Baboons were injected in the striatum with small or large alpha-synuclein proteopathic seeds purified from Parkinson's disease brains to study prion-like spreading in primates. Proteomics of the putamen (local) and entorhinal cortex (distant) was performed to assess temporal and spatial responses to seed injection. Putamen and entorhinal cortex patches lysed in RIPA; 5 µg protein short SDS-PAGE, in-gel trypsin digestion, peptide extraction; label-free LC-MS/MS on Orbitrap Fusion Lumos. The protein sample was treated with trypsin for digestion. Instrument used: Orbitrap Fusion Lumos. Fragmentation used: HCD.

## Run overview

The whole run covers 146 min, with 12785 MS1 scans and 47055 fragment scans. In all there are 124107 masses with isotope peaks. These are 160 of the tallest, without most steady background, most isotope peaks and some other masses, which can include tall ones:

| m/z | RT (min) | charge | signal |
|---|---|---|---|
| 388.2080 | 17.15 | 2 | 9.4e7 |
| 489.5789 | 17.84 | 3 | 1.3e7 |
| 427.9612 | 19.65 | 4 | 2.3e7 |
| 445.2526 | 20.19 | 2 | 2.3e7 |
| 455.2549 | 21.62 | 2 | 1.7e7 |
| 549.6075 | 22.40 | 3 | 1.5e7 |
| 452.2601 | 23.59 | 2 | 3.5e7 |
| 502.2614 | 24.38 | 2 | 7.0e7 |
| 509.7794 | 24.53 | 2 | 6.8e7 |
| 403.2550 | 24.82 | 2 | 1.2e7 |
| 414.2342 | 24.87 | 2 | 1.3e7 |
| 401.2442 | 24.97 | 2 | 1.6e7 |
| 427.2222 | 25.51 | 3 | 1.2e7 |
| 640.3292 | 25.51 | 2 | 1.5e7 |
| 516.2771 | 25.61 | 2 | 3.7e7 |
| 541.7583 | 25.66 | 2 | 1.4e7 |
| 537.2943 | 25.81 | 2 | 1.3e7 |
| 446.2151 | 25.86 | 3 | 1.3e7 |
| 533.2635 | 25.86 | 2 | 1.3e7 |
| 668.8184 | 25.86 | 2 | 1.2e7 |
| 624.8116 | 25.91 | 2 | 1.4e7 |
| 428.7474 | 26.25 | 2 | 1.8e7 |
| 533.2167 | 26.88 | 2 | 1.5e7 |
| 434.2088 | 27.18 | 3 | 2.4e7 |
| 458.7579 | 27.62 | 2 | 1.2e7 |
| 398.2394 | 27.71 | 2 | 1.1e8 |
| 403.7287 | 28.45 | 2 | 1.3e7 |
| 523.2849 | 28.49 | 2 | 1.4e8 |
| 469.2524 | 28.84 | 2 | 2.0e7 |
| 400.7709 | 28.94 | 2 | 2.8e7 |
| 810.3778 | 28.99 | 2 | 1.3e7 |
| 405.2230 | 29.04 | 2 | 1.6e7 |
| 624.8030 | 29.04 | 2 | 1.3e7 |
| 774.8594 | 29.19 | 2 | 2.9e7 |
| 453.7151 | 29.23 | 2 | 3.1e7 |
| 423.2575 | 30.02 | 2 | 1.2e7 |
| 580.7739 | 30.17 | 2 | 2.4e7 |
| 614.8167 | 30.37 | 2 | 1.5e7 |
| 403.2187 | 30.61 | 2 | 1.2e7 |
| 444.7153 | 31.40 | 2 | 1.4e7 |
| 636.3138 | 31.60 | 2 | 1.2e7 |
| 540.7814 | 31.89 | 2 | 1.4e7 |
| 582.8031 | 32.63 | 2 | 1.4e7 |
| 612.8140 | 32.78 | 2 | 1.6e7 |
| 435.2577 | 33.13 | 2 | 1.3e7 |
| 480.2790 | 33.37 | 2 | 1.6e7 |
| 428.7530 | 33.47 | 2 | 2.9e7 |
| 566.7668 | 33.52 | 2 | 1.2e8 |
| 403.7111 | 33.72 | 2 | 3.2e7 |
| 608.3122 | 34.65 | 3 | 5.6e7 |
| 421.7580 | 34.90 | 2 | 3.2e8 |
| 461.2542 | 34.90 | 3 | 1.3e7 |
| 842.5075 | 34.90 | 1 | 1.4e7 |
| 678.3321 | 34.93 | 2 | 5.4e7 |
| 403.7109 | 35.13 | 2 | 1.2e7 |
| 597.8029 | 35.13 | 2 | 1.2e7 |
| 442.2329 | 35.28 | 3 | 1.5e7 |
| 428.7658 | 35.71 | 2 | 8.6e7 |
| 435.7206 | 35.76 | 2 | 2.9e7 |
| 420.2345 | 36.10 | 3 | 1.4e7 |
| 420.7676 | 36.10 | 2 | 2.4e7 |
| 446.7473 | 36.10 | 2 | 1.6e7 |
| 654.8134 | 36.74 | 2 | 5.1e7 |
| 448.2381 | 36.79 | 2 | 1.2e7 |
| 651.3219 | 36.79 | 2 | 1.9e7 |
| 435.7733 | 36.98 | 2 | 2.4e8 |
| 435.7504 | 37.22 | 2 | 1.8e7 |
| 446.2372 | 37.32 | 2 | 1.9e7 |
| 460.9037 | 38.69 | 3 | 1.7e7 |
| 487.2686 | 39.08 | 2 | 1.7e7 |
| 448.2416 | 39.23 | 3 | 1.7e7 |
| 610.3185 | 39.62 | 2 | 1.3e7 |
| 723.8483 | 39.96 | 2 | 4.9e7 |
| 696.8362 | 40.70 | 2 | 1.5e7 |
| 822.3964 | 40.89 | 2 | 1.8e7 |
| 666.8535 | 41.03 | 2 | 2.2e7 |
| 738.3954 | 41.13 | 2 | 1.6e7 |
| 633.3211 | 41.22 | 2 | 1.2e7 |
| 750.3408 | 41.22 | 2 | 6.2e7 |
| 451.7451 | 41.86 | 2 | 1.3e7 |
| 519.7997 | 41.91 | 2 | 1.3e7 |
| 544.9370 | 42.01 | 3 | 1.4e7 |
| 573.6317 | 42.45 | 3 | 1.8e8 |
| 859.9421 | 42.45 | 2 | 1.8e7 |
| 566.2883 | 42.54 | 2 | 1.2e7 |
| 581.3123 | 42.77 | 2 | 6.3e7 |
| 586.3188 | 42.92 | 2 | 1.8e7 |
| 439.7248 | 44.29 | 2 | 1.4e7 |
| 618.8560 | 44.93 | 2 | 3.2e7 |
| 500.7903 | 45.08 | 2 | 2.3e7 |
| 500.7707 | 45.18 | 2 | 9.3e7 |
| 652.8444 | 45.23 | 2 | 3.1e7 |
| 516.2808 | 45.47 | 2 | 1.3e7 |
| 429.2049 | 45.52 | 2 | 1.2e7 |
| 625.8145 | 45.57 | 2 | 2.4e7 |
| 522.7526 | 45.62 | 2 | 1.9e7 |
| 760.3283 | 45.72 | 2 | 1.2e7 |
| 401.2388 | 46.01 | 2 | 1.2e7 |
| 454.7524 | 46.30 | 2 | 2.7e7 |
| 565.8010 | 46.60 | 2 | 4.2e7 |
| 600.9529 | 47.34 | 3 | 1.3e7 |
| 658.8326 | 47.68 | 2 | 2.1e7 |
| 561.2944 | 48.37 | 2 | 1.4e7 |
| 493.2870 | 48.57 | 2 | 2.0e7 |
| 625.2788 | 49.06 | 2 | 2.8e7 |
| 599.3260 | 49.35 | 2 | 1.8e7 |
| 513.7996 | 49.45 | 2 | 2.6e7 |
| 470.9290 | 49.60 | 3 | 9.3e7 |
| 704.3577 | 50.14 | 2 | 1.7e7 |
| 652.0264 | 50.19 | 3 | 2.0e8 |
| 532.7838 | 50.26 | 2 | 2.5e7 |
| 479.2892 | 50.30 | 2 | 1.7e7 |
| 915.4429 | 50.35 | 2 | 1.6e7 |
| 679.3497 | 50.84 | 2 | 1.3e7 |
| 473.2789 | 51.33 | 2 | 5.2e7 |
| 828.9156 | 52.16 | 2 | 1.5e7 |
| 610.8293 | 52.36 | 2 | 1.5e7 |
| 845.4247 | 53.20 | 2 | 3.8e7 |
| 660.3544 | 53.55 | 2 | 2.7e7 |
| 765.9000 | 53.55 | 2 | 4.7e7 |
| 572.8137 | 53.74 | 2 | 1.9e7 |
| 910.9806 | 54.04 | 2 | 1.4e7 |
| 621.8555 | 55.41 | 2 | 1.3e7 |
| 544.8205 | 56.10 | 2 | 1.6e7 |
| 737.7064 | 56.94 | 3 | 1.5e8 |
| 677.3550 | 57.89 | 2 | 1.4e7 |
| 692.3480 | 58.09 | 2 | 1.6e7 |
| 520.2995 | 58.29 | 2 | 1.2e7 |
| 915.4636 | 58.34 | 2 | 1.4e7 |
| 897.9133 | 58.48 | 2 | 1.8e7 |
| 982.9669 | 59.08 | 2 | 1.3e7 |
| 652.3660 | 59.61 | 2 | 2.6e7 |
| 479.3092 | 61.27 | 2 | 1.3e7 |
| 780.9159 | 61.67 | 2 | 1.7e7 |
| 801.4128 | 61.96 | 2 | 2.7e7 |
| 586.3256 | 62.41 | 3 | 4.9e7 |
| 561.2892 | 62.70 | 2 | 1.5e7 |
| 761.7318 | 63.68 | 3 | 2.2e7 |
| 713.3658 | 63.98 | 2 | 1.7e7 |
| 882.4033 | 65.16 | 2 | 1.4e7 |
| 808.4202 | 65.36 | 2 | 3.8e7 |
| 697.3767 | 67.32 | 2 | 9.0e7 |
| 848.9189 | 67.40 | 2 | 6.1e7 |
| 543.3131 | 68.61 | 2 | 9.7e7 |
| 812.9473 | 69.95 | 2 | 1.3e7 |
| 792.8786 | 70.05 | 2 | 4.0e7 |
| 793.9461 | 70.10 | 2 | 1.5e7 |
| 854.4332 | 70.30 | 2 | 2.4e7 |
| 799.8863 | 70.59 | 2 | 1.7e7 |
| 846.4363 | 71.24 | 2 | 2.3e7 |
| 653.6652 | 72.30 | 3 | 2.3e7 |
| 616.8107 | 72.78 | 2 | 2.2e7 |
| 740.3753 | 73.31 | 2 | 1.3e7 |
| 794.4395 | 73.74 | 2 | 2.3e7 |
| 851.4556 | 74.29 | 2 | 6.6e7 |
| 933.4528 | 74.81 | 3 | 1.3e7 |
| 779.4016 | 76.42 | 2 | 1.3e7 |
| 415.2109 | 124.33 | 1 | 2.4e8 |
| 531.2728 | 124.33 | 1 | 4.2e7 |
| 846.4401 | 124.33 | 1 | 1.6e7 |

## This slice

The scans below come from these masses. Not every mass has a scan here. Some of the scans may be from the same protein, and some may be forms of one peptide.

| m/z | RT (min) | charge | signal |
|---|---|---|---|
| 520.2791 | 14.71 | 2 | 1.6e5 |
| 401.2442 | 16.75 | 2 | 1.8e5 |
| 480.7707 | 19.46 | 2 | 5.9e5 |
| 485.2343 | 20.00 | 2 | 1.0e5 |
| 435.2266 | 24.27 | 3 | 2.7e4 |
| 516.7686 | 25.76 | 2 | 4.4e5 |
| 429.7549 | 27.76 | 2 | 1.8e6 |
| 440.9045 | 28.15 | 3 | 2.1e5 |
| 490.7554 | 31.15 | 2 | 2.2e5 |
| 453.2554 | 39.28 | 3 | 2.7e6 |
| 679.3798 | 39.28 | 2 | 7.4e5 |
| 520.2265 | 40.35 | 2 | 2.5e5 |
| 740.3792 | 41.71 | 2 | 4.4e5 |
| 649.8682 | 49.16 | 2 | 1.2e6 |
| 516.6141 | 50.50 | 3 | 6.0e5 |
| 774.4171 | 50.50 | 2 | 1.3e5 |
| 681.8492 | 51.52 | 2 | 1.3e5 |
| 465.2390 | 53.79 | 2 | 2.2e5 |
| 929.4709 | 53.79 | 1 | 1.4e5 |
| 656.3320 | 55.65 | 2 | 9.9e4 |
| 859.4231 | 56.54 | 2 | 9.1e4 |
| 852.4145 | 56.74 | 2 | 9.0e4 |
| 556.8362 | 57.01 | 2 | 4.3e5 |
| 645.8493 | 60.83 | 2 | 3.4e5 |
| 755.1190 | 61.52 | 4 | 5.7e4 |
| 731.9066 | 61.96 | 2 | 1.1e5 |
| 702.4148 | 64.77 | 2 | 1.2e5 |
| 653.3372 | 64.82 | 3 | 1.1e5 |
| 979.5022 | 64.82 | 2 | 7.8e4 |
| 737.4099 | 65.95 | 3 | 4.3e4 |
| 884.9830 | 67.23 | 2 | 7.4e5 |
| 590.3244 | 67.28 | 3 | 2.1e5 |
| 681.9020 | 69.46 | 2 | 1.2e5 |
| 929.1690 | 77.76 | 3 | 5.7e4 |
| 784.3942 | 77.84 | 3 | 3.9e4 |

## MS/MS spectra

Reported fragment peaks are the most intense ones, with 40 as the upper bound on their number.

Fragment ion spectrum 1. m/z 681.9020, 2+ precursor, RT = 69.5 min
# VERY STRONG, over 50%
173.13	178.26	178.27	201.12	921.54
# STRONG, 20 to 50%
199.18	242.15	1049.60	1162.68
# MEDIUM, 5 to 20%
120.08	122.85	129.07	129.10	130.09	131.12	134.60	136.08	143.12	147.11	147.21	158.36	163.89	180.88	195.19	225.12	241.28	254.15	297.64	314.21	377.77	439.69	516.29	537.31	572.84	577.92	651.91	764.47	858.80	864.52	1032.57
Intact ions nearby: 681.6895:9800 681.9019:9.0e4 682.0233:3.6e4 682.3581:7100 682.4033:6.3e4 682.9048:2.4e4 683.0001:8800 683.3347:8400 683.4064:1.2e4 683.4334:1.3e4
Proposed peptide: SLLQGTILQYVK
Confidence: 99%
Marked peaks:
- y1, 147.11
- y4, 537.31
- y7, 864.52
- y8, 921.54
- y9, 1049.60
- y10, 1162.68
- b2, 201.12
- b3, 314.21
- y1-18, 129.10
- y1-17, 130.09
- y9-17, 1032.57
- y9-18^2, 516.29
- y10-18^2, 572.84
- a2, 173.13
- int. LQ, 242.15
- immonium Y, 136.08

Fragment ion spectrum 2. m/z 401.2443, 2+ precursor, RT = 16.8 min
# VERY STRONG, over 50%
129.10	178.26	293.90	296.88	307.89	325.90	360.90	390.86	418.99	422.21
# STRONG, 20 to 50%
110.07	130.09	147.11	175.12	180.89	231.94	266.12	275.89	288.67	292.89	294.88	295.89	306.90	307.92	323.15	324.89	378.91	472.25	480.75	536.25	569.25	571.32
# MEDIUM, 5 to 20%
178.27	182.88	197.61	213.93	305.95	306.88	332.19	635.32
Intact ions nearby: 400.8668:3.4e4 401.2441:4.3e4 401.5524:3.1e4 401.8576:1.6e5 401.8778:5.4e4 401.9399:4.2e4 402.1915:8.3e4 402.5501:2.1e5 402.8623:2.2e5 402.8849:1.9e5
Proposed peptide: not identified

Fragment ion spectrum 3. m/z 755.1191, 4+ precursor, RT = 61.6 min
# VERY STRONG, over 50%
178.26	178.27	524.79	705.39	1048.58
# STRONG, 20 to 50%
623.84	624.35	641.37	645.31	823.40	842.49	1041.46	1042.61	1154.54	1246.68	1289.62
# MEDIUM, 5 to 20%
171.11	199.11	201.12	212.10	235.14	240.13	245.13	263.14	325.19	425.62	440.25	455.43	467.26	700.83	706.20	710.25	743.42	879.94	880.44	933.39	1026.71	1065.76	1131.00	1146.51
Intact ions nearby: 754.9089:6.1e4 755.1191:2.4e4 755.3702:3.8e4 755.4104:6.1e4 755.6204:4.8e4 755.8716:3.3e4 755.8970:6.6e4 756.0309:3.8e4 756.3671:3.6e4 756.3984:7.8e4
Proposed peptide: DTGEGYQAPNIILDIQPGGNHVIEDSHK
Confidence: 60%
Marked peaks:
- y12, 1289.62
- y12^2, 645.31
- y15^2, 823.40
- y16^2, 879.94
- b11, 1146.51
- y13-17^2, 700.83
- y16^2+i, 880.44

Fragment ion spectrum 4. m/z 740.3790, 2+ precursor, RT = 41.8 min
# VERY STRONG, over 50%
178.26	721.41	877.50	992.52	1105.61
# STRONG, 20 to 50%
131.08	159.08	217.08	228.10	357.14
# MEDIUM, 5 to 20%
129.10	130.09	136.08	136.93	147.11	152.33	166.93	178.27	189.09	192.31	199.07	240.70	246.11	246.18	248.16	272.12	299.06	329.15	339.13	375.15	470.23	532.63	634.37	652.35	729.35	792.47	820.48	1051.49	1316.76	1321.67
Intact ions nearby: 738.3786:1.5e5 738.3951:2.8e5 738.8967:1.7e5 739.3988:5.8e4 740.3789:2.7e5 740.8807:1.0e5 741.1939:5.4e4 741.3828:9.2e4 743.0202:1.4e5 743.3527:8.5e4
Proposed peptide: SASELN(+0.98)GVSTTSVVK
Confidence: 99%
Marked peaks:
- y1, 147.11
- y2, 246.18
- y6, 634.37
- y7, 721.41
- y8, 820.48
- y9, 877.50
- y10, 992.52
- y11, 1105.61
- y13, 1321.67
- b2, 159.08
- b3, 246.11
- b4, 375.15
- y1-18, 129.10
- y1-17, 130.09
- b3-18, 228.10
- b4-18, 357.14
- b5-18, 470.23
- a2, 131.08
- int. ST, 189.09
- int. SE-18, 199.07
- int. SE, 217.08
- int. N(+0.98)GV, 272.12

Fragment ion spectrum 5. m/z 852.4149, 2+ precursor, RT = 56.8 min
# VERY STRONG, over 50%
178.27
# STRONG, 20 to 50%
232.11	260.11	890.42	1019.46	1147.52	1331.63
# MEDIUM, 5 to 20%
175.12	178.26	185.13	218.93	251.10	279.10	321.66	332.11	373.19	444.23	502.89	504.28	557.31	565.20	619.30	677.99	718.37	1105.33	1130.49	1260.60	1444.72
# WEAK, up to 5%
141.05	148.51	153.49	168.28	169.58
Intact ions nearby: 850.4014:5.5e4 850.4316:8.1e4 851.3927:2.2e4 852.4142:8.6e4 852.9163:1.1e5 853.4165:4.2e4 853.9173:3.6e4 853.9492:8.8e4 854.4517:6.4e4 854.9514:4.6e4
Proposed peptide: C(+57.02)VIALQEGDVDTLDR
Confidence: 99%
Marked peaks:
- y1, 175.12
- y4, 504.28
- y5, 619.30
- y6, 718.37
- y8, 890.42
- y9, 1019.46
- y10, 1147.52
- y11, 1260.60
- y12, 1331.63
- y13, 1444.72
- b2, 260.11
- b3, 373.19
- b4, 444.23
- b5, 557.31
- y10-17, 1130.49
- a2, 232.11
- int. IA, 185.13

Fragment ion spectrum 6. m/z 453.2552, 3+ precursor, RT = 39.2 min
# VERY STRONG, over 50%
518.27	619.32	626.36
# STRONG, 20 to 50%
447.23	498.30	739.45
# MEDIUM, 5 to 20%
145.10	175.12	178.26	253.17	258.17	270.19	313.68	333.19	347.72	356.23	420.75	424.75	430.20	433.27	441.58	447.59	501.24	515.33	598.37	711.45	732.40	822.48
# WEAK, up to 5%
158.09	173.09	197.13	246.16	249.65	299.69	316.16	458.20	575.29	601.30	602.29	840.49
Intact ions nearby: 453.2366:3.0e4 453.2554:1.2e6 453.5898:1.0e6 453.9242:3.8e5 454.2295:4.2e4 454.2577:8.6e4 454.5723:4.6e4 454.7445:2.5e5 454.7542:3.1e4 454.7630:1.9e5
Proposed peptide: LRLDQLTANSAR
Confidence: 99%
Marked peaks:
- y1, 175.12
- y2, 246.16
- y3, 333.19
- y4, 447.23
- y5, 518.27
- y6, 619.32
- y7, 732.40
- b2, 270.19
- b4, 498.30
- b4^2, 249.65
- b5, 626.36
- b5^2, 313.68
- b6, 739.45
- b7, 840.49
- b7^2, 420.75
- y1-17, 158.09
- y3-17, 316.16
- y4-17, 430.20
- y5-17, 501.24
- y6-18, 601.30
- y6-17, 602.29
- b2-17, 253.17
- b7-18, 822.48
- a5, 598.37
- a6, 711.45
- int. TA-28, 145.10
- int. TA, 173.09

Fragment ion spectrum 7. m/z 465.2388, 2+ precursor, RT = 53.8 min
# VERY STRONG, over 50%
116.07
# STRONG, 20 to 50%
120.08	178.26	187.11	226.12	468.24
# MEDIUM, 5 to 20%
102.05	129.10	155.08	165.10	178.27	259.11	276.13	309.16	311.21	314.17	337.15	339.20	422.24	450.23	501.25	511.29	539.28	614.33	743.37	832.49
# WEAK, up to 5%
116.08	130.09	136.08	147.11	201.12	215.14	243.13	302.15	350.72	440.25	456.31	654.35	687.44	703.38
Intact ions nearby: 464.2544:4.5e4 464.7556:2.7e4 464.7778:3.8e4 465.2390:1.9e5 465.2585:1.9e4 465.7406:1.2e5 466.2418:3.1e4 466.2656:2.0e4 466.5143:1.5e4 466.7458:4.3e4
Proposed peptide: FQPGALEAP
Confidence: 99%
Marked peaks:
- y1, 116.07
- y2, 187.11
- y7, 654.35
- b2, 276.13
- b5, 501.25
- b6, 614.33
- b7, 743.37
- y6-18, 539.28
- b2-17, 259.11
- int. PG, 155.08
- int. LE-28, 215.14
- int. QP, 226.12
- int. LE, 243.13
- int. ALE, 314.17
- int. PGAL, 339.20
- int. PGALE, 468.24
- immonium E, 102.05
- immonium F, 120.08

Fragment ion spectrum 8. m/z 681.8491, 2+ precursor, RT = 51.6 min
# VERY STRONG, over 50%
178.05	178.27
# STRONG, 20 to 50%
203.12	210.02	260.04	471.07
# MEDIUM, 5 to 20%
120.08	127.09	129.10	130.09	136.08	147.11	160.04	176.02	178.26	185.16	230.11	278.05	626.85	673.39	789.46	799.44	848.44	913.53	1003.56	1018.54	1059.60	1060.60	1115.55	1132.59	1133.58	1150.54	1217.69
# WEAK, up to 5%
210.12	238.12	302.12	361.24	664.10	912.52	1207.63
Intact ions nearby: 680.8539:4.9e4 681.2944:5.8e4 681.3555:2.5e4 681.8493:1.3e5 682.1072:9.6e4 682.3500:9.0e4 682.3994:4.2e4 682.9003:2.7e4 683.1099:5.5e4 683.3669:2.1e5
Proposed peptide: MVNGLEDSIGLSK
Confidence: 90%
Marked peaks:
- y1, 147.11
- y8, 848.44
- y10, 1018.54
- y11, 1132.59
- y1-18, 129.10
- y1-17, 130.09
- y11-17, 1115.55
- a2, 203.12

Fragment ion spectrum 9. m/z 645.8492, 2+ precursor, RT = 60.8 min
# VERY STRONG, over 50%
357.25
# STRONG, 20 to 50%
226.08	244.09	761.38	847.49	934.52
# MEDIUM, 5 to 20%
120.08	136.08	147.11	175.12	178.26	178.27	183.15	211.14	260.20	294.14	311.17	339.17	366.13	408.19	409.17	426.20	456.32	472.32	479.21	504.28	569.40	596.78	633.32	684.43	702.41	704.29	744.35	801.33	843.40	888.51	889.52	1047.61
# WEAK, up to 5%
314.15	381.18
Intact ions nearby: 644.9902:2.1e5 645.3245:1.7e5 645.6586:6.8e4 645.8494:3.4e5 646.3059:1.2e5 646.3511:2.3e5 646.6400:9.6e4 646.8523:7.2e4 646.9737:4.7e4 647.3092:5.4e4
Proposed peptide: ENLSYDLVPLK
Confidence: 99%
Marked peaks:
- y1, 147.11
- y2, 260.20
- y3, 357.25
- y4, 456.32
- y5, 569.40
- y6, 684.43
- y7, 847.49
- y8, 934.52
- y9, 1047.61
- b2, 244.09
- b2-18, 226.08
- b3-18, 339.17
- b4-18, 426.20
- b6-18, 704.29
- int. PL-28, 183.15
- int. PL, 211.14
- int. SYD, 366.13
- int. LSYD, 479.21
- immonium Y, 136.08
Likely also present: RPSANC(+57.02)DPFSVTEALIR, charge 3, m/z 644.99; its peaks: y1 175.12, y4 472.32, y6 702.41, b7 801.33, y8 888.51

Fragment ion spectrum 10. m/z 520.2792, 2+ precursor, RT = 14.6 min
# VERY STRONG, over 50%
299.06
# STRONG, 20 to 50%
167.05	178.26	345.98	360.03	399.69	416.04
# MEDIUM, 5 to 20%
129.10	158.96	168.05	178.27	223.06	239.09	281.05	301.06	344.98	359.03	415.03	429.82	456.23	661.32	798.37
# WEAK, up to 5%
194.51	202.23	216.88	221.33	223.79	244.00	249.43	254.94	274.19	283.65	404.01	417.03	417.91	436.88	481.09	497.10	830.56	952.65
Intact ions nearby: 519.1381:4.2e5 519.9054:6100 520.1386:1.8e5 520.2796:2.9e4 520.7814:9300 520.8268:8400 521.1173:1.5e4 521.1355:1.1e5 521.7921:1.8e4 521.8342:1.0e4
Proposed peptide: KIHEEEVR
Confidence: 90%
Marked peaks:
- y2, 274.19
- y5, 661.32
- y6, 798.37
- y6^2, 399.69
- y7^2, 456.23

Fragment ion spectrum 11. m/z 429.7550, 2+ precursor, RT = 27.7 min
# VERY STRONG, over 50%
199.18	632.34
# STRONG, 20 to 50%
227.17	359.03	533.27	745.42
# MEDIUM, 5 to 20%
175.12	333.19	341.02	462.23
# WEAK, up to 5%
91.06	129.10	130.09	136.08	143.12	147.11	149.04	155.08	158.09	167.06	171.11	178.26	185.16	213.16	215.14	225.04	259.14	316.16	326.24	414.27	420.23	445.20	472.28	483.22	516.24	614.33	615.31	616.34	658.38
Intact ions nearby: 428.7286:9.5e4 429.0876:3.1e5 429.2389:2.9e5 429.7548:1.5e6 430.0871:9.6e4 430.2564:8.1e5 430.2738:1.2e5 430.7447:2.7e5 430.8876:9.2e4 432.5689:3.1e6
Proposed peptide: ILVAEGTR
Confidence: 99%
Marked peaks:
- y1, 175.12
- y3, 333.19
- y4, 462.23
- y5, 533.27
- y6, 632.34
- y7, 745.42
- b2, 227.17
- b3, 326.24
- y1-17, 158.09
- y2-17, 259.14
- y3-17, 316.16
- y4-17, 445.20
- y5-17, 516.24
- y6-18, 614.33
- y6-17, 615.31
- a2, 199.18
- int. VA-28, 143.12
- int. VA, 171.11
- int. LV-28, 185.16
- int. LV, 213.16

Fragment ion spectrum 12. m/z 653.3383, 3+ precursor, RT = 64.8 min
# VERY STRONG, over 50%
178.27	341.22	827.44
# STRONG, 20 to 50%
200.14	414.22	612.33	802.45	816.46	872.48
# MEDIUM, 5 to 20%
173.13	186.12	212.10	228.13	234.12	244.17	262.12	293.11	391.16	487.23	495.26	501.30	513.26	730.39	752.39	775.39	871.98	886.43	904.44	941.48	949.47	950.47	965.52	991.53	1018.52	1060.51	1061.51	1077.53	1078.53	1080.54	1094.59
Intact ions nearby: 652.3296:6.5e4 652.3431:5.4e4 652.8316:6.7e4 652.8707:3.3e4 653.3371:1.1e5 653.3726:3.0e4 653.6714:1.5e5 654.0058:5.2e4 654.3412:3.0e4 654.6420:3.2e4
Proposed peptide: SPAGSIVYELNPNFQPPK
Confidence: 99%
Marked peaks:
- y2, 244.17
- y3, 341.22
- y6, 730.39
- y7, 827.44
- y7^2, 414.22
- y8, 941.48
- b6, 513.26
- b7, 612.33
- b8, 775.39
- b9, 904.44
- b6-18, 495.26
- b9-18, 886.43
- a3, 228.13
- int. PNFQ, 487.23

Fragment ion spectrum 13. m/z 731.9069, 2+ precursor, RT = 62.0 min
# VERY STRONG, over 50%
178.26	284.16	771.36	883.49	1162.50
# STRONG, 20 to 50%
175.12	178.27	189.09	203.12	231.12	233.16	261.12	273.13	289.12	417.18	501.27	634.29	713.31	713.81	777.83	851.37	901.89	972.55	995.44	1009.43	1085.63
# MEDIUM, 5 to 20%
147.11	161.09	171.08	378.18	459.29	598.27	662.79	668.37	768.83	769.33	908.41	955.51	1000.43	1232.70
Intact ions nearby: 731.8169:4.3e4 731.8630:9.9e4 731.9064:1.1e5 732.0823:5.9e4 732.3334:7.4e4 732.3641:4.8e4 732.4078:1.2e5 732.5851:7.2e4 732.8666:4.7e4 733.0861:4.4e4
Proposed peptide: MVFINNTALAQIK
Confidence: 90%
Marked peaks:
- y1, 147.11
- y4, 459.29
- y9, 972.55
- y10, 1085.63
- y11, 1232.70
- b2, 231.12
- b3, 378.18
- y9-17, 955.51
- a2, 203.12
Likely also present: STLMNTLFNTTFETEEASHHEAC(+57.02)VR, charge 4, m/z 732.08; its peaks: y1 175.12, b2 189.09, y5 634.29, y6 771.36, y7 908.41, y8 995.44

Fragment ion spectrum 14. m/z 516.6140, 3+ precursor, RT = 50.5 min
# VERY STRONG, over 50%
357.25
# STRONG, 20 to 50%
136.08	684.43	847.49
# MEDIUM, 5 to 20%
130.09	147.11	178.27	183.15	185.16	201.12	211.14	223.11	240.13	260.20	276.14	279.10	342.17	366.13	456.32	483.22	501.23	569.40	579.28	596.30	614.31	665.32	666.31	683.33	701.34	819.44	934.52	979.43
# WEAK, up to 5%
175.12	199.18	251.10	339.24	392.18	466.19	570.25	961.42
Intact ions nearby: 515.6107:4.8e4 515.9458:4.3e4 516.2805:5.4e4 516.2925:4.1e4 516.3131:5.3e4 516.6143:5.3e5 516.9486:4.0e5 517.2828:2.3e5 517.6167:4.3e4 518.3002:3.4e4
Relative to scan 9, this peptide measures about 257.14 Da heavier. Recurring here: that scan's y1, y2, y3, y4, y5, y6, y7 and y8. Moved by the same mass: that scan's b2 to 501.23 (b4 here).
Proposed peptide: EKENLSYDLVPLK
Confidence: 99%
Marked peaks:
- y1, 147.11
- y2, 260.20
- y3, 357.25
- y4, 456.32
- y5, 569.40
- y6, 684.43
- y7, 847.49
- y8, 934.52
- b4, 501.23
- b5, 614.31
- b6, 701.34
- b8, 979.43
- b10^2, 596.30
- y1-17, 130.09
- y3-18, 339.24
- b2-18, 240.13
- b4-18, 483.22
- b6-18, 683.33
- b6-18^2, 342.17
- b8-18, 961.42
- int. PL-28, 183.15
- int. LS, 201.12
- int. PL, 211.14
- int. SY-28, 223.11
- int. SY, 251.10
- int. YD, 279.10
- int. SYD, 366.13
- int. YDL, 392.18
- immonium Y, 136.08

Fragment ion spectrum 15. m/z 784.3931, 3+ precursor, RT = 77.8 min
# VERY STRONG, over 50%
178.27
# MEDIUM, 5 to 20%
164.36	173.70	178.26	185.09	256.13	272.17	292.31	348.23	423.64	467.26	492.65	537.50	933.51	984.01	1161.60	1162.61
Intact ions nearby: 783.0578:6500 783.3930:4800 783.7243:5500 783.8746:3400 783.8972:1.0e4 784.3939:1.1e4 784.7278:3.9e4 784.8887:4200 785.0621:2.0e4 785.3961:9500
Proposed peptide: (+42.01)-AAAEPVAGPTGPEPMPSYAQLVR
Confidence: 60%
Marked peaks:
- y8, 933.51
- y8^2, 467.26
- y10, 1161.60
- y19^2, 984.01
- b2, 185.09
- b3, 256.13

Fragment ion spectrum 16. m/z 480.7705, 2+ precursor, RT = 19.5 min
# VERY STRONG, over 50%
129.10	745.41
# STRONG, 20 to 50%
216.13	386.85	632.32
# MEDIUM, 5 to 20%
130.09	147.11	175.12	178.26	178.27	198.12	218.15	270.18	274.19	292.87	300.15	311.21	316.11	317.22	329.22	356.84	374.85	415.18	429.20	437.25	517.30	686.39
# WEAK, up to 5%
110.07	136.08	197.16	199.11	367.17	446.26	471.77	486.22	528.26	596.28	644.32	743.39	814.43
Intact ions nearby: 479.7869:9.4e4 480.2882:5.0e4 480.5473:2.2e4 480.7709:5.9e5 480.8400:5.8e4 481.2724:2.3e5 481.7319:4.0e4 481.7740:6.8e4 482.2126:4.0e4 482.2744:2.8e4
Proposed peptide: SKLDAEVAK
Confidence: 99%
Marked peaks:
- y1, 147.11
- y2, 218.15
- y3, 317.22
- y4, 446.26
- y5, 517.30
- y6, 632.32
- y7, 745.41
- y8^2, 437.25
- b2, 216.13
- b3, 329.22
- b6, 644.32
- b7, 743.39
- b8, 814.43
- y1-18, 129.10
- y1-17, 130.09
- b2-18, 198.12
- b2-17, 199.11
- b3-18, 311.21
- precursor-18^2, 471.77
- int. LDA, 300.15
- int. DAE, 316.11
- int. DAEV, 415.18
- int. LDAE, 429.20

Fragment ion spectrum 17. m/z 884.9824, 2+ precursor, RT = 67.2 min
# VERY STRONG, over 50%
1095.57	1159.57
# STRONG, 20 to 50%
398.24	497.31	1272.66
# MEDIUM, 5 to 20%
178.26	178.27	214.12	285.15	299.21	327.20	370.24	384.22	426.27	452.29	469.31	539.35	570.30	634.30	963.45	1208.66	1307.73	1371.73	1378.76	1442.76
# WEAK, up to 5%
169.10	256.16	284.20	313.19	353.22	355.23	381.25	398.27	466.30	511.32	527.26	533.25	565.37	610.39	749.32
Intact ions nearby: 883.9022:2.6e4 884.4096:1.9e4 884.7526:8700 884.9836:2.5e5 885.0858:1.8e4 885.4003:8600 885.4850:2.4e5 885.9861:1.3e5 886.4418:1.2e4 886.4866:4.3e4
Proposed peptide: AAAIAVLPVTLDTPM(+15.99)NR
Confidence: 99%
Marked peaks:
- y4, 533.25
- y5, 634.30
- y6, 749.32
- y8, 963.45
- y10, 1159.57
- y11, 1272.66
- y12, 1371.73
- y13, 1442.76
- b3, 214.12
- b4, 327.20
- b5, 398.24
- b6, 497.31
- b7, 610.39
- y5-64, 570.30
- y10-64, 1095.57
- y11-64, 1208.66
- y12-64, 1307.73
- y13-64, 1378.76
- a4, 299.21
- a5, 370.24
- a6, 469.31
- int. AAI, 256.16
- int. IAV, 284.20
- int. AIAV, 355.23
- int. AVLP, 381.25

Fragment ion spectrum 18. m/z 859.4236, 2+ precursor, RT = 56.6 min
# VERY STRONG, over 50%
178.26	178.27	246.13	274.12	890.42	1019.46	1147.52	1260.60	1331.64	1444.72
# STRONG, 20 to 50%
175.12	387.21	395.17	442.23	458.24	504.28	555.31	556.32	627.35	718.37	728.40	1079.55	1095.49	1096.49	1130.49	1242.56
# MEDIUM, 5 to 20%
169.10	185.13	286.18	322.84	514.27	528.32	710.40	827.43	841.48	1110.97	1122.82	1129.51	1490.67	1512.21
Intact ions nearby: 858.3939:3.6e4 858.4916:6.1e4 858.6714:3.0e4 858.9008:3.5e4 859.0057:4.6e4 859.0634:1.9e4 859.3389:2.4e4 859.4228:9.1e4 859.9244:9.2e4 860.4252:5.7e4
Compared with scan 5, this peptide measures about 14.02 Da heavier. Shared peaks include scan 5's y4, y6, y8, y9, y10, y11, y12 and y13. Moved by the same mass: scan 5's b2 to 274.12, b3 to 387.21, b4 to 458.24.
Proposed peptide: C(+71.04)VIALQEGDVDTLDR
Confidence: 75%
Marked peaks:
- y1, 175.12
- y4, 504.28
- y6, 718.37
- y8, 890.42
- y9, 1019.46
- y10, 1147.52
- y11, 1260.60
- y12, 1331.64
- y13, 1444.72
- b2, 274.12
- b3, 387.21
- b4, 458.24
- y10-18, 1129.51
- y10-17, 1130.49
- a2, 246.13
- int. IA, 185.13
- int. ALQE, 442.23

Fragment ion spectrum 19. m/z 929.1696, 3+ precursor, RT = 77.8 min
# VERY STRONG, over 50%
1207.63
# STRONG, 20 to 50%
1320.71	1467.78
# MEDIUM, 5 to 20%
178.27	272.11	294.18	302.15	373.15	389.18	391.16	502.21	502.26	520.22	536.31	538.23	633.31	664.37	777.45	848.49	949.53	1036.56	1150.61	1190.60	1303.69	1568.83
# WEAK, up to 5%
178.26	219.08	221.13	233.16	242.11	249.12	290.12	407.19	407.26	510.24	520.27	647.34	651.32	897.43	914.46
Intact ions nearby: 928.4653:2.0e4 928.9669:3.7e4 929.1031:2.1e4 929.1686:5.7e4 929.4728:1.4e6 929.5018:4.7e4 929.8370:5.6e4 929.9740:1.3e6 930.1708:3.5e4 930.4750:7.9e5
Proposed peptide: (-17.03)-QTAGVTLQAIAAQNAAVQAVNAHSNILK
Confidence: 60%
Marked peaks: -

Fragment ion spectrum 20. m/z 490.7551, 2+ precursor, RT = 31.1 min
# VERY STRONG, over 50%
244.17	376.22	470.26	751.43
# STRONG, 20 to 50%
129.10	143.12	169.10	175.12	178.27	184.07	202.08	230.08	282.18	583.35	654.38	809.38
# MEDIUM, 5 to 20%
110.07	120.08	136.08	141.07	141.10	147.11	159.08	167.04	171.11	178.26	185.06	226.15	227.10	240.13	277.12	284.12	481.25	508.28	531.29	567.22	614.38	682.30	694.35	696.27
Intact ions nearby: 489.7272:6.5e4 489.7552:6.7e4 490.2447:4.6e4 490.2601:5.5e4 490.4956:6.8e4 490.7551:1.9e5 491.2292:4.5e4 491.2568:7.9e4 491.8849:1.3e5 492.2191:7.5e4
Proposed peptide: NDPALPEPK
Confidence: 99%
Marked peaks:
- y1, 147.11
- y2, 244.17
- y4, 470.26
- y5, 583.35
- y6, 654.38
- y7, 751.43
- y7^2, 376.22
- b2, 230.08
- y1-18, 129.10
- y2-18, 226.15
- a2, 202.08
- int. PA-28, 141.10
- int. PA, 169.10
- int. PE, 227.10
- int. PAL, 282.18
- int. DPA, 284.12
- int. PALPE, 508.28

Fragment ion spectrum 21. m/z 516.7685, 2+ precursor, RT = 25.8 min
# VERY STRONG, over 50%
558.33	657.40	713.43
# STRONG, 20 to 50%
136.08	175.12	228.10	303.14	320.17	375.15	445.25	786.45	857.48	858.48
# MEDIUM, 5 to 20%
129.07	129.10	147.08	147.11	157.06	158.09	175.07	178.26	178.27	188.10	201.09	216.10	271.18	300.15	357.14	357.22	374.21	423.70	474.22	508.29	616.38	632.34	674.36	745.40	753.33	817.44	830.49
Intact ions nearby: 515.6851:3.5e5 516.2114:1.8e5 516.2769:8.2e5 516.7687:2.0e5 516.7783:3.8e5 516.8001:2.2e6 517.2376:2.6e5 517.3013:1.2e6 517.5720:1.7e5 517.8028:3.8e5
Proposed peptide: NTSDVINAAK
Confidence: 60%
Marked peaks:
- y1, 147.11
- y8, 817.44
- b2, 216.10
- y1-18, 129.10
- y3-18, 271.18
- a2, 188.10
Likely also present: SSAEVIAQAR, charge 2, m/z 516.28; its peaks: b2 175.07, y1 175.12, y3 374.21, b4 375.15, y4 445.25, b5 474.22, y5 558.33, y6 657.40, y7 786.45, y8 857.48

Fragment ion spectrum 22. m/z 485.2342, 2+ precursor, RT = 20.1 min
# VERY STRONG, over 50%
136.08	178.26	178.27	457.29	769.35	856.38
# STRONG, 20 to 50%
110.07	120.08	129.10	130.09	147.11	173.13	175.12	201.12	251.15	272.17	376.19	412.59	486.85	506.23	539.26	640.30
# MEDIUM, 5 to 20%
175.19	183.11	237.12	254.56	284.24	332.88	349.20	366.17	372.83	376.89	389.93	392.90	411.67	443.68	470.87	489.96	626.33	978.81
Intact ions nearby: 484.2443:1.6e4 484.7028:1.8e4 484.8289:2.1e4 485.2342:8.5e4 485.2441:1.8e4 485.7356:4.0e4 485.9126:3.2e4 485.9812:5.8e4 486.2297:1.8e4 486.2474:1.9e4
Proposed peptide: LSETYSNR
Confidence: 99%
Marked peaks:
- y1, 175.12
- y3, 376.19
- y4, 539.26
- y5, 640.30
- y6, 769.35
- y7, 856.38
- b2, 201.12
- b2-18, 183.11
- a2, 173.13
- immonium Y, 136.08

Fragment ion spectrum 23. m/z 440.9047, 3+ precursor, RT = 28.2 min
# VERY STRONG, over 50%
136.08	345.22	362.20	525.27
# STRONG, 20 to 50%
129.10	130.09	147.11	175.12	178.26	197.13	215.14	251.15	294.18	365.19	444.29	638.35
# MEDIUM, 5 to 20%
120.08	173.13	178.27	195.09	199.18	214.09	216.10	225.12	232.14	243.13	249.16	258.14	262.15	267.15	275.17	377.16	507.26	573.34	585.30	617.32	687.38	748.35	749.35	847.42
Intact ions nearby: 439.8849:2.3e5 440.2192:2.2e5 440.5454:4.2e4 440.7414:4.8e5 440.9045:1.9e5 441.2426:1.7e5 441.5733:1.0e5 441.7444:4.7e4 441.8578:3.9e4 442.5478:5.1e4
Proposed peptide: IHNPATNEVIGR
Confidence: 99%
Marked peaks:
- y1, 175.12
- y2, 232.14
- y3, 345.22
- y4, 444.29
- y5, 573.34
- y6, 687.38
- b2, 251.15
- b3, 365.19

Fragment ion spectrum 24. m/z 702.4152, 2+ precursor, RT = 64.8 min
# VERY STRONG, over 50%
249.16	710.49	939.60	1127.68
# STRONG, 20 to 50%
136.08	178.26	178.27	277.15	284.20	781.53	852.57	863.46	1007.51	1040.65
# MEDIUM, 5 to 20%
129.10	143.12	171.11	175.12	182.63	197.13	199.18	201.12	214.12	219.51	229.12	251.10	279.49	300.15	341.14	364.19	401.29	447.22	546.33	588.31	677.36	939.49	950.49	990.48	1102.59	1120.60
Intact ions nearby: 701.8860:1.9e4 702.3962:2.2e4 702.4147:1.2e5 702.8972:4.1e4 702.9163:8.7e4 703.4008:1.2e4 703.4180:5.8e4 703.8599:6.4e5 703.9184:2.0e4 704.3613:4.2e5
Proposed peptide: LYSTSAAPLVLLR
Confidence: 99%
Marked peaks:
- y1, 175.12
- y3, 401.29
- y6, 710.49
- y7, 781.53
- y8, 852.57
- y9, 939.60
- y10, 1040.65
- y11, 1127.68
- b2, 277.15
- b3, 364.19
- b4-18, 447.22
- a2, 249.16
- int. YS, 251.10
- immonium Y, 136.08
Likely also present: VALIGSPVDLTYR, charge 2, m/z 702.40; its peaks: b2 171.11, b3 284.20, y7 863.46, y8 950.49, y9 1007.51, y10 1120.60

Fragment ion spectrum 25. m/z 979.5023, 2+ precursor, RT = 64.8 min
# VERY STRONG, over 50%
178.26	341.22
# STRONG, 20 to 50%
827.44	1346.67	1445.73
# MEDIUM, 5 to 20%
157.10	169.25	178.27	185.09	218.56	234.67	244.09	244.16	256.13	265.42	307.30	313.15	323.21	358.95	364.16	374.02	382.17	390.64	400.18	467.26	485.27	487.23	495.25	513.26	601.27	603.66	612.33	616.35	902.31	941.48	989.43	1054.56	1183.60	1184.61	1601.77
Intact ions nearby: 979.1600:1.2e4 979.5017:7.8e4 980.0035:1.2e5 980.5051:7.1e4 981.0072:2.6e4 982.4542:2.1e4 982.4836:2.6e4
The same neutral mass as scan 12, in a different charge state and at about the same time. Recurring here: that scan's b6, b7, y2, y3, y7 and y8.
Proposed peptide: SPAGSIVYELNPNFQPPK
Confidence: 99%
Marked peaks:
- y2, 244.16
- y3, 341.22
- y5, 616.35
- y7, 827.44
- y8, 941.48
- y9, 1054.56
- y10, 1183.60
- y11, 1346.67
- y12, 1445.73
- b2, 185.09
- b3, 256.13
- b4, 313.15
- b5, 400.18
- b6, 513.26
- b7, 612.33
- y3-18, 323.21
- b5-18, 382.17
- b6-18, 495.25
- a2, 157.10
- a6, 485.27
- int. PNFQ, 487.23
- y10+i, 1184.61

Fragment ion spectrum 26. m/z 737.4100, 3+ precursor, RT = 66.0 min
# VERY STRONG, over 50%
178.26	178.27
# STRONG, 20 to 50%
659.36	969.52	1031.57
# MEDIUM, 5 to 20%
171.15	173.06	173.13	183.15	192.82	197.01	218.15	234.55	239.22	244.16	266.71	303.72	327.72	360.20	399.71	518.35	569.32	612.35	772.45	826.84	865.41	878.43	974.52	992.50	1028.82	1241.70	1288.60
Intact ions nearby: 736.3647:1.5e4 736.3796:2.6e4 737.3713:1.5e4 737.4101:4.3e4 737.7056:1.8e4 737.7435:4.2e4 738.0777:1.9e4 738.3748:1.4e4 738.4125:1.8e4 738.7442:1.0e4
Proposed peptide: VVEKPSTDLPLGTTLWLGQR
Confidence: 90%
Marked peaks:
- y3, 360.20
- y5, 659.36
- y6, 772.45
- y9, 1031.57
- y11, 1241.70
- b9, 969.52
- y11-18^2, 612.35
- a2, 171.15

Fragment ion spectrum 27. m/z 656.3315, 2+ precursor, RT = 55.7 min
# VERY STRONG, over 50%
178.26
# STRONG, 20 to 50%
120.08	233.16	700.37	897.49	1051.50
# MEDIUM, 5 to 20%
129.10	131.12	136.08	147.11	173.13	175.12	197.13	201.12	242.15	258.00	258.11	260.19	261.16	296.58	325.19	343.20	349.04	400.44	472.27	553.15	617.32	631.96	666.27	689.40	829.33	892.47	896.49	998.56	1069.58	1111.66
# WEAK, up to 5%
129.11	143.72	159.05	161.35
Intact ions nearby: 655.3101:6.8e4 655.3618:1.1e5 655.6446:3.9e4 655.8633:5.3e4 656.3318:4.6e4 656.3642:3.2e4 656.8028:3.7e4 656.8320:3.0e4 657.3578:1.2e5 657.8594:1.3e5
Proposed peptide: not identified

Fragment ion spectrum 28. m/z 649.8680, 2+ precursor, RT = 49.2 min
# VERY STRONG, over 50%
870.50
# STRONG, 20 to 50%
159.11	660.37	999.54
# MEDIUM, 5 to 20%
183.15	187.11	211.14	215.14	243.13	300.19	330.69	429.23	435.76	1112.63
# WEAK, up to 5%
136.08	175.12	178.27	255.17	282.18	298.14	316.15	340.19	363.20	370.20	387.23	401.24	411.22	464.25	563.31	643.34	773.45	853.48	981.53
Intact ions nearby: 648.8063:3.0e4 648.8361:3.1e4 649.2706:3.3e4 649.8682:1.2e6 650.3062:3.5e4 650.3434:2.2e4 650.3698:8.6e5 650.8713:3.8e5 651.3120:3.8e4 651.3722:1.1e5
Proposed peptide: SVIEPLPVTSTR
Confidence: 99%
Marked peaks:
- y1, 175.12
- y3, 363.20
- y4, 464.25
- y5, 563.31
- y6, 660.37
- y6^2, 330.69
- y7, 773.45
- y7^2, 387.23
- y8, 870.50
- y8^2, 435.76
- y9, 999.54
- y10, 1112.63
- b2, 187.11
- b3, 300.19
- b4, 429.23
- y6-17, 643.34
- y8-17, 853.48
- y9-18, 981.53
- b3-18, 282.18
- b4-18, 411.22
- a2, 159.11
- a4, 401.24
- int. PL-28, 183.15
- int. PL, 211.14
- int. IE-28, 215.14
- int. IE, 243.13
- int. IEP, 340.19

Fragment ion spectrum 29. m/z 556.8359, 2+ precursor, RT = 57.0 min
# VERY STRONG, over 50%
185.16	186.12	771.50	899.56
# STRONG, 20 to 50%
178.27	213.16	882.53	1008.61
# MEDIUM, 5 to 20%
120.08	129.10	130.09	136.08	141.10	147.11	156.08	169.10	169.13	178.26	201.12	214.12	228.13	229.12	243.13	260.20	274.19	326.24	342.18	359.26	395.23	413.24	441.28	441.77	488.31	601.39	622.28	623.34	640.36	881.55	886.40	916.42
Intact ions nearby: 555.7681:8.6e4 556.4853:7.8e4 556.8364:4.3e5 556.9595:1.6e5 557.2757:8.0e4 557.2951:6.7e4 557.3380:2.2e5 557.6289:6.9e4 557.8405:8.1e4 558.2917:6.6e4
Proposed peptide: NVQGIIEVLK
Confidence: 99%
Marked peaks:
- y1, 147.11
- y2, 260.20
- y3, 359.26
- y4, 488.31
- y5, 601.39
- y7, 771.50
- y8, 899.56
- b2, 214.12
- b3, 342.18
- y1-18, 129.10
- y1-17, 130.09
- y8-18, 881.55
- y8-17, 882.53
- y8-18^2, 441.28
- y8-17^2, 441.77
- a2, 186.12
- int. VL-28, 185.16
- int. EV-28, 201.12
- int. VL, 213.16
- int. VQ, 228.13
- int. EV, 229.12
- int. IE, 243.13
- int. GIIE, 413.24

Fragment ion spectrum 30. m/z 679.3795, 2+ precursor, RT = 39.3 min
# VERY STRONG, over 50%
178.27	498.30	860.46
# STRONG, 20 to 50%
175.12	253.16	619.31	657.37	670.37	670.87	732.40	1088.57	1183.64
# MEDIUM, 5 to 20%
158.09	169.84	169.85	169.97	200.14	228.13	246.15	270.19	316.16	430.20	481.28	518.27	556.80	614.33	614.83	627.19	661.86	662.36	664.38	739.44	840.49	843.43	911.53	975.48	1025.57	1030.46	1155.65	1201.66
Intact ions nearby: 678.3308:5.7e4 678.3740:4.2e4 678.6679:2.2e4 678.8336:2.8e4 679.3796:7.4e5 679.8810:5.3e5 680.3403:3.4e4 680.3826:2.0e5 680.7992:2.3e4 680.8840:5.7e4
The same neutral mass as scan 6, at another charge and at about the same time. The peaks in common include that scan's b4, b6, b7, y1, y2, y5, y6 and y7.
Proposed peptide: LRLDQLTANSAR
Confidence: 99%
Marked peaks:
- y1, 175.12
- y2, 246.15
- y5, 518.27
- y6, 619.31
- y7, 732.40
- y8, 860.46
- y9, 975.48
- y10, 1088.57
- b2, 270.19
- b4, 498.30
- b6, 739.44
- b7, 840.49
- b8, 911.53
- b9, 1025.57
- b10^2, 556.80
- b11, 1183.64
- y1-17, 158.09
- y3-17, 316.16
- y4-17, 430.20
- y8-17, 843.43
- y11-17^2, 614.33
- b2-17, 253.16
- b4-17, 481.28
- a11, 1155.65
- precursor-18^2, 670.37
- precursor-17^2, 670.87
- y11-17^2+i, 614.83

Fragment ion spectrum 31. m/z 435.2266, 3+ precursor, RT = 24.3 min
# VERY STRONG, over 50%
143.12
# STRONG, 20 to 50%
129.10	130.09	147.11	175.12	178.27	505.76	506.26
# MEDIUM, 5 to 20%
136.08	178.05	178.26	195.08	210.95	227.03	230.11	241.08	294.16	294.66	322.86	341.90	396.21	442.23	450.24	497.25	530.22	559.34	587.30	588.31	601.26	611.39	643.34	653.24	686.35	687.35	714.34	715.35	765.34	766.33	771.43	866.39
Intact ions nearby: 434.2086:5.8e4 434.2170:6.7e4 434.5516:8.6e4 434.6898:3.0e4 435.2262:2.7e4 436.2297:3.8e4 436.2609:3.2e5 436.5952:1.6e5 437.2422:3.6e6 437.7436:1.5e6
Proposed peptide: unknown

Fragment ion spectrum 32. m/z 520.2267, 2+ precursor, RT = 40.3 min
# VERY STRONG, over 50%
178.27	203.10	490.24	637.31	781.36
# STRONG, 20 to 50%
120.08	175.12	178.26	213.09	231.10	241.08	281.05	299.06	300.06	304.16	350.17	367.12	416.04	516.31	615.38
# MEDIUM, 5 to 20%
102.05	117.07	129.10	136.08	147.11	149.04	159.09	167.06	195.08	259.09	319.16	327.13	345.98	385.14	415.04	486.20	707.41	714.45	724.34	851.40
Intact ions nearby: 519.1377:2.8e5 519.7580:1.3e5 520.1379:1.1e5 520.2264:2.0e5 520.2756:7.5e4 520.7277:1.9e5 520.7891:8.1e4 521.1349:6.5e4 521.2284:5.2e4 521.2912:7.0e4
Proposed peptide: EEGSFWER
Confidence: 99%
Marked peaks:
- y1, 175.12
- y2, 304.16
- y3, 490.24
- y4, 637.31
- y4^2, 319.16
- y5, 724.34
- y6, 781.36
- b2, 259.09
- b2-18, 241.08
- b4-18, 385.14
- a1, 102.05
- a2, 231.10
- immonium F, 120.08
- immonium W, 159.09

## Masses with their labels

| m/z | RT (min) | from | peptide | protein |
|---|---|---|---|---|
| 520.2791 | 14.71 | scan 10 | KIHEEEVR | GFAP |
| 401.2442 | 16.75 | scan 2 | unknown | - |
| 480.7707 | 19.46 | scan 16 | SKLDAEVAK | CTNNA2 |
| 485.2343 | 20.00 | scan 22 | LSETYSNR | COQ6 |
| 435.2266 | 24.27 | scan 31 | unknown | - |
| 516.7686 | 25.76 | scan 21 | NTSDVINAAK (uncertain) | CTNNA2, if the peptide is right |
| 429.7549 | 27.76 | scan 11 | ILVAEGTR | DLAT |
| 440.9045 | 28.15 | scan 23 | IHNPATNEVIGR | ALDH6A1 |
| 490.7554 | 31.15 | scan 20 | NDPALPEPK | NARS1 |
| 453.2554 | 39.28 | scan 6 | LRLDQLTANSAR | GFAP |
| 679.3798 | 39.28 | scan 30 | LRLDQLTANSAR | GFAP |
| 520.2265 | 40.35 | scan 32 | EEGSFWER | SLC6A7 |
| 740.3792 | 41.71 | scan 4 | SASELN(+0.98)GVSTTSVVK | SH3GL3 |
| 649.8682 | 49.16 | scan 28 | SVIEPLPVTSTR | PAK1 |
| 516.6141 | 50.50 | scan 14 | EKENLSYDLVPLK | HSPH1 |
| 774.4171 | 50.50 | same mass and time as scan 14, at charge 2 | EKENLSYDLVPLK | HSPH1 |
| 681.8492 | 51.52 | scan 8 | MVNGLEDSIGLSK | LRPPRC |
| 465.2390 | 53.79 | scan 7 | FQPGALEAP | MAPK3 |
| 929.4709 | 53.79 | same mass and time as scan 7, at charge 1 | FQPGALEAP | MAPK3 |
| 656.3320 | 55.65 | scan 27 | unknown | - |
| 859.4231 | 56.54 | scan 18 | C(+71.04)VIALQEGDVDTLDR (uncertain) | CTNNA2, if the peptide is right |
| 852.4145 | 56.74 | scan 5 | C(+57.02)VIALQEGDVDTLDR | CTNNA2 |
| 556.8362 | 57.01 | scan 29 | NVQGIIEVLK | LRPPRC |
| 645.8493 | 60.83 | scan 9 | ENLSYDLVPLK | HSPH1 |
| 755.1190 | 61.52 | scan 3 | DTGEGYQAPNIILDIQPGGNHVIEDSHK (uncertain) | PREPL, if the peptide is right |
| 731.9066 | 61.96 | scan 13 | MVFINNTALAQIK | LRPPRC |
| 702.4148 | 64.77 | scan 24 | LYSTSAAPLVLLR | COQ6 |
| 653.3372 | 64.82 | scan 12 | SPAGSIVYELNPNFQPPK | NARS1 |
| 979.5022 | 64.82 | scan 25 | SPAGSIVYELNPNFQPPK | NARS1 |
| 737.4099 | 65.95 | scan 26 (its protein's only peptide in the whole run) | VVEKPSTDLPLGTTLWLGQR | NELL2 (rests on one peptide) |
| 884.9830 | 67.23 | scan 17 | AAAIAVLPVTLDTPM(+15.99)NR | QDPR |
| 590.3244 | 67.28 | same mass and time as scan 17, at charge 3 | AAAIAVLPVTLDTPM(+15.99)NR | QDPR |
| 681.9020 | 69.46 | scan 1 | SLLQGTILQYVK | CYFIP2 |
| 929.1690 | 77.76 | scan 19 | (-17.03)-QTAGVTLQAIAAQNAAVQAVNAHSNILK (uncertain) | IMMT, if the peptide is right |
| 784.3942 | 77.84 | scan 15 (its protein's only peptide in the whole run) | (+42.01)-AAAEPVAGPTGPEPMPSYAQLVR (uncertain) | CERS1, if the peptide is right (rests on one peptide) |

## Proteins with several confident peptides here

- Scans 5 and 16: 2 peptides of Catenin alpha-2 (CTNNA2, A0A2I3M703, Papio anubis). These scans cover residues 524-538 and 695-703 of its 953 residues. Scans 18 and 21 may belong here too.
- Scans 6, 10 and 30: 2 peptides of Glial fibrillary acidic protein (GFAP, A0A2I3MPF3, Papio anubis). These scans cover residues 125-136 and 202-209 of its 472 residues.
- Scans 8, 13 and 29: 3 peptides of Leucine-rich PPR motif-containing protein, mitochondrial (LRPPRC, A0A096N260, Papio anubis). These scans cover residues 518-527 and 1231-1256 of its 1461 residues.
- Scans 9 and 14: 2 peptides of Heat shock protein 105 kDa (HSPH1, A0A096MWZ0, Papio anubis). These scans cover residues 210-222 of its 978 residues.
- Scans 12, 20 and 25: 2 peptides of Asparagine--tRNA ligase, cytoplasmic (NARS1, A0A2I3LUD7, Papio anubis). These scans cover residues 115-123 and 378-395 of its 558 residues.
- Scans 22 and 24: 2 peptides of Ubiquinone biosynthesis monooxygenase COQ6, mitochondrial (COQ6, A0A2I3M303, Papio anubis). These scans cover residues 79-86 and 433-445 of its 509 residues.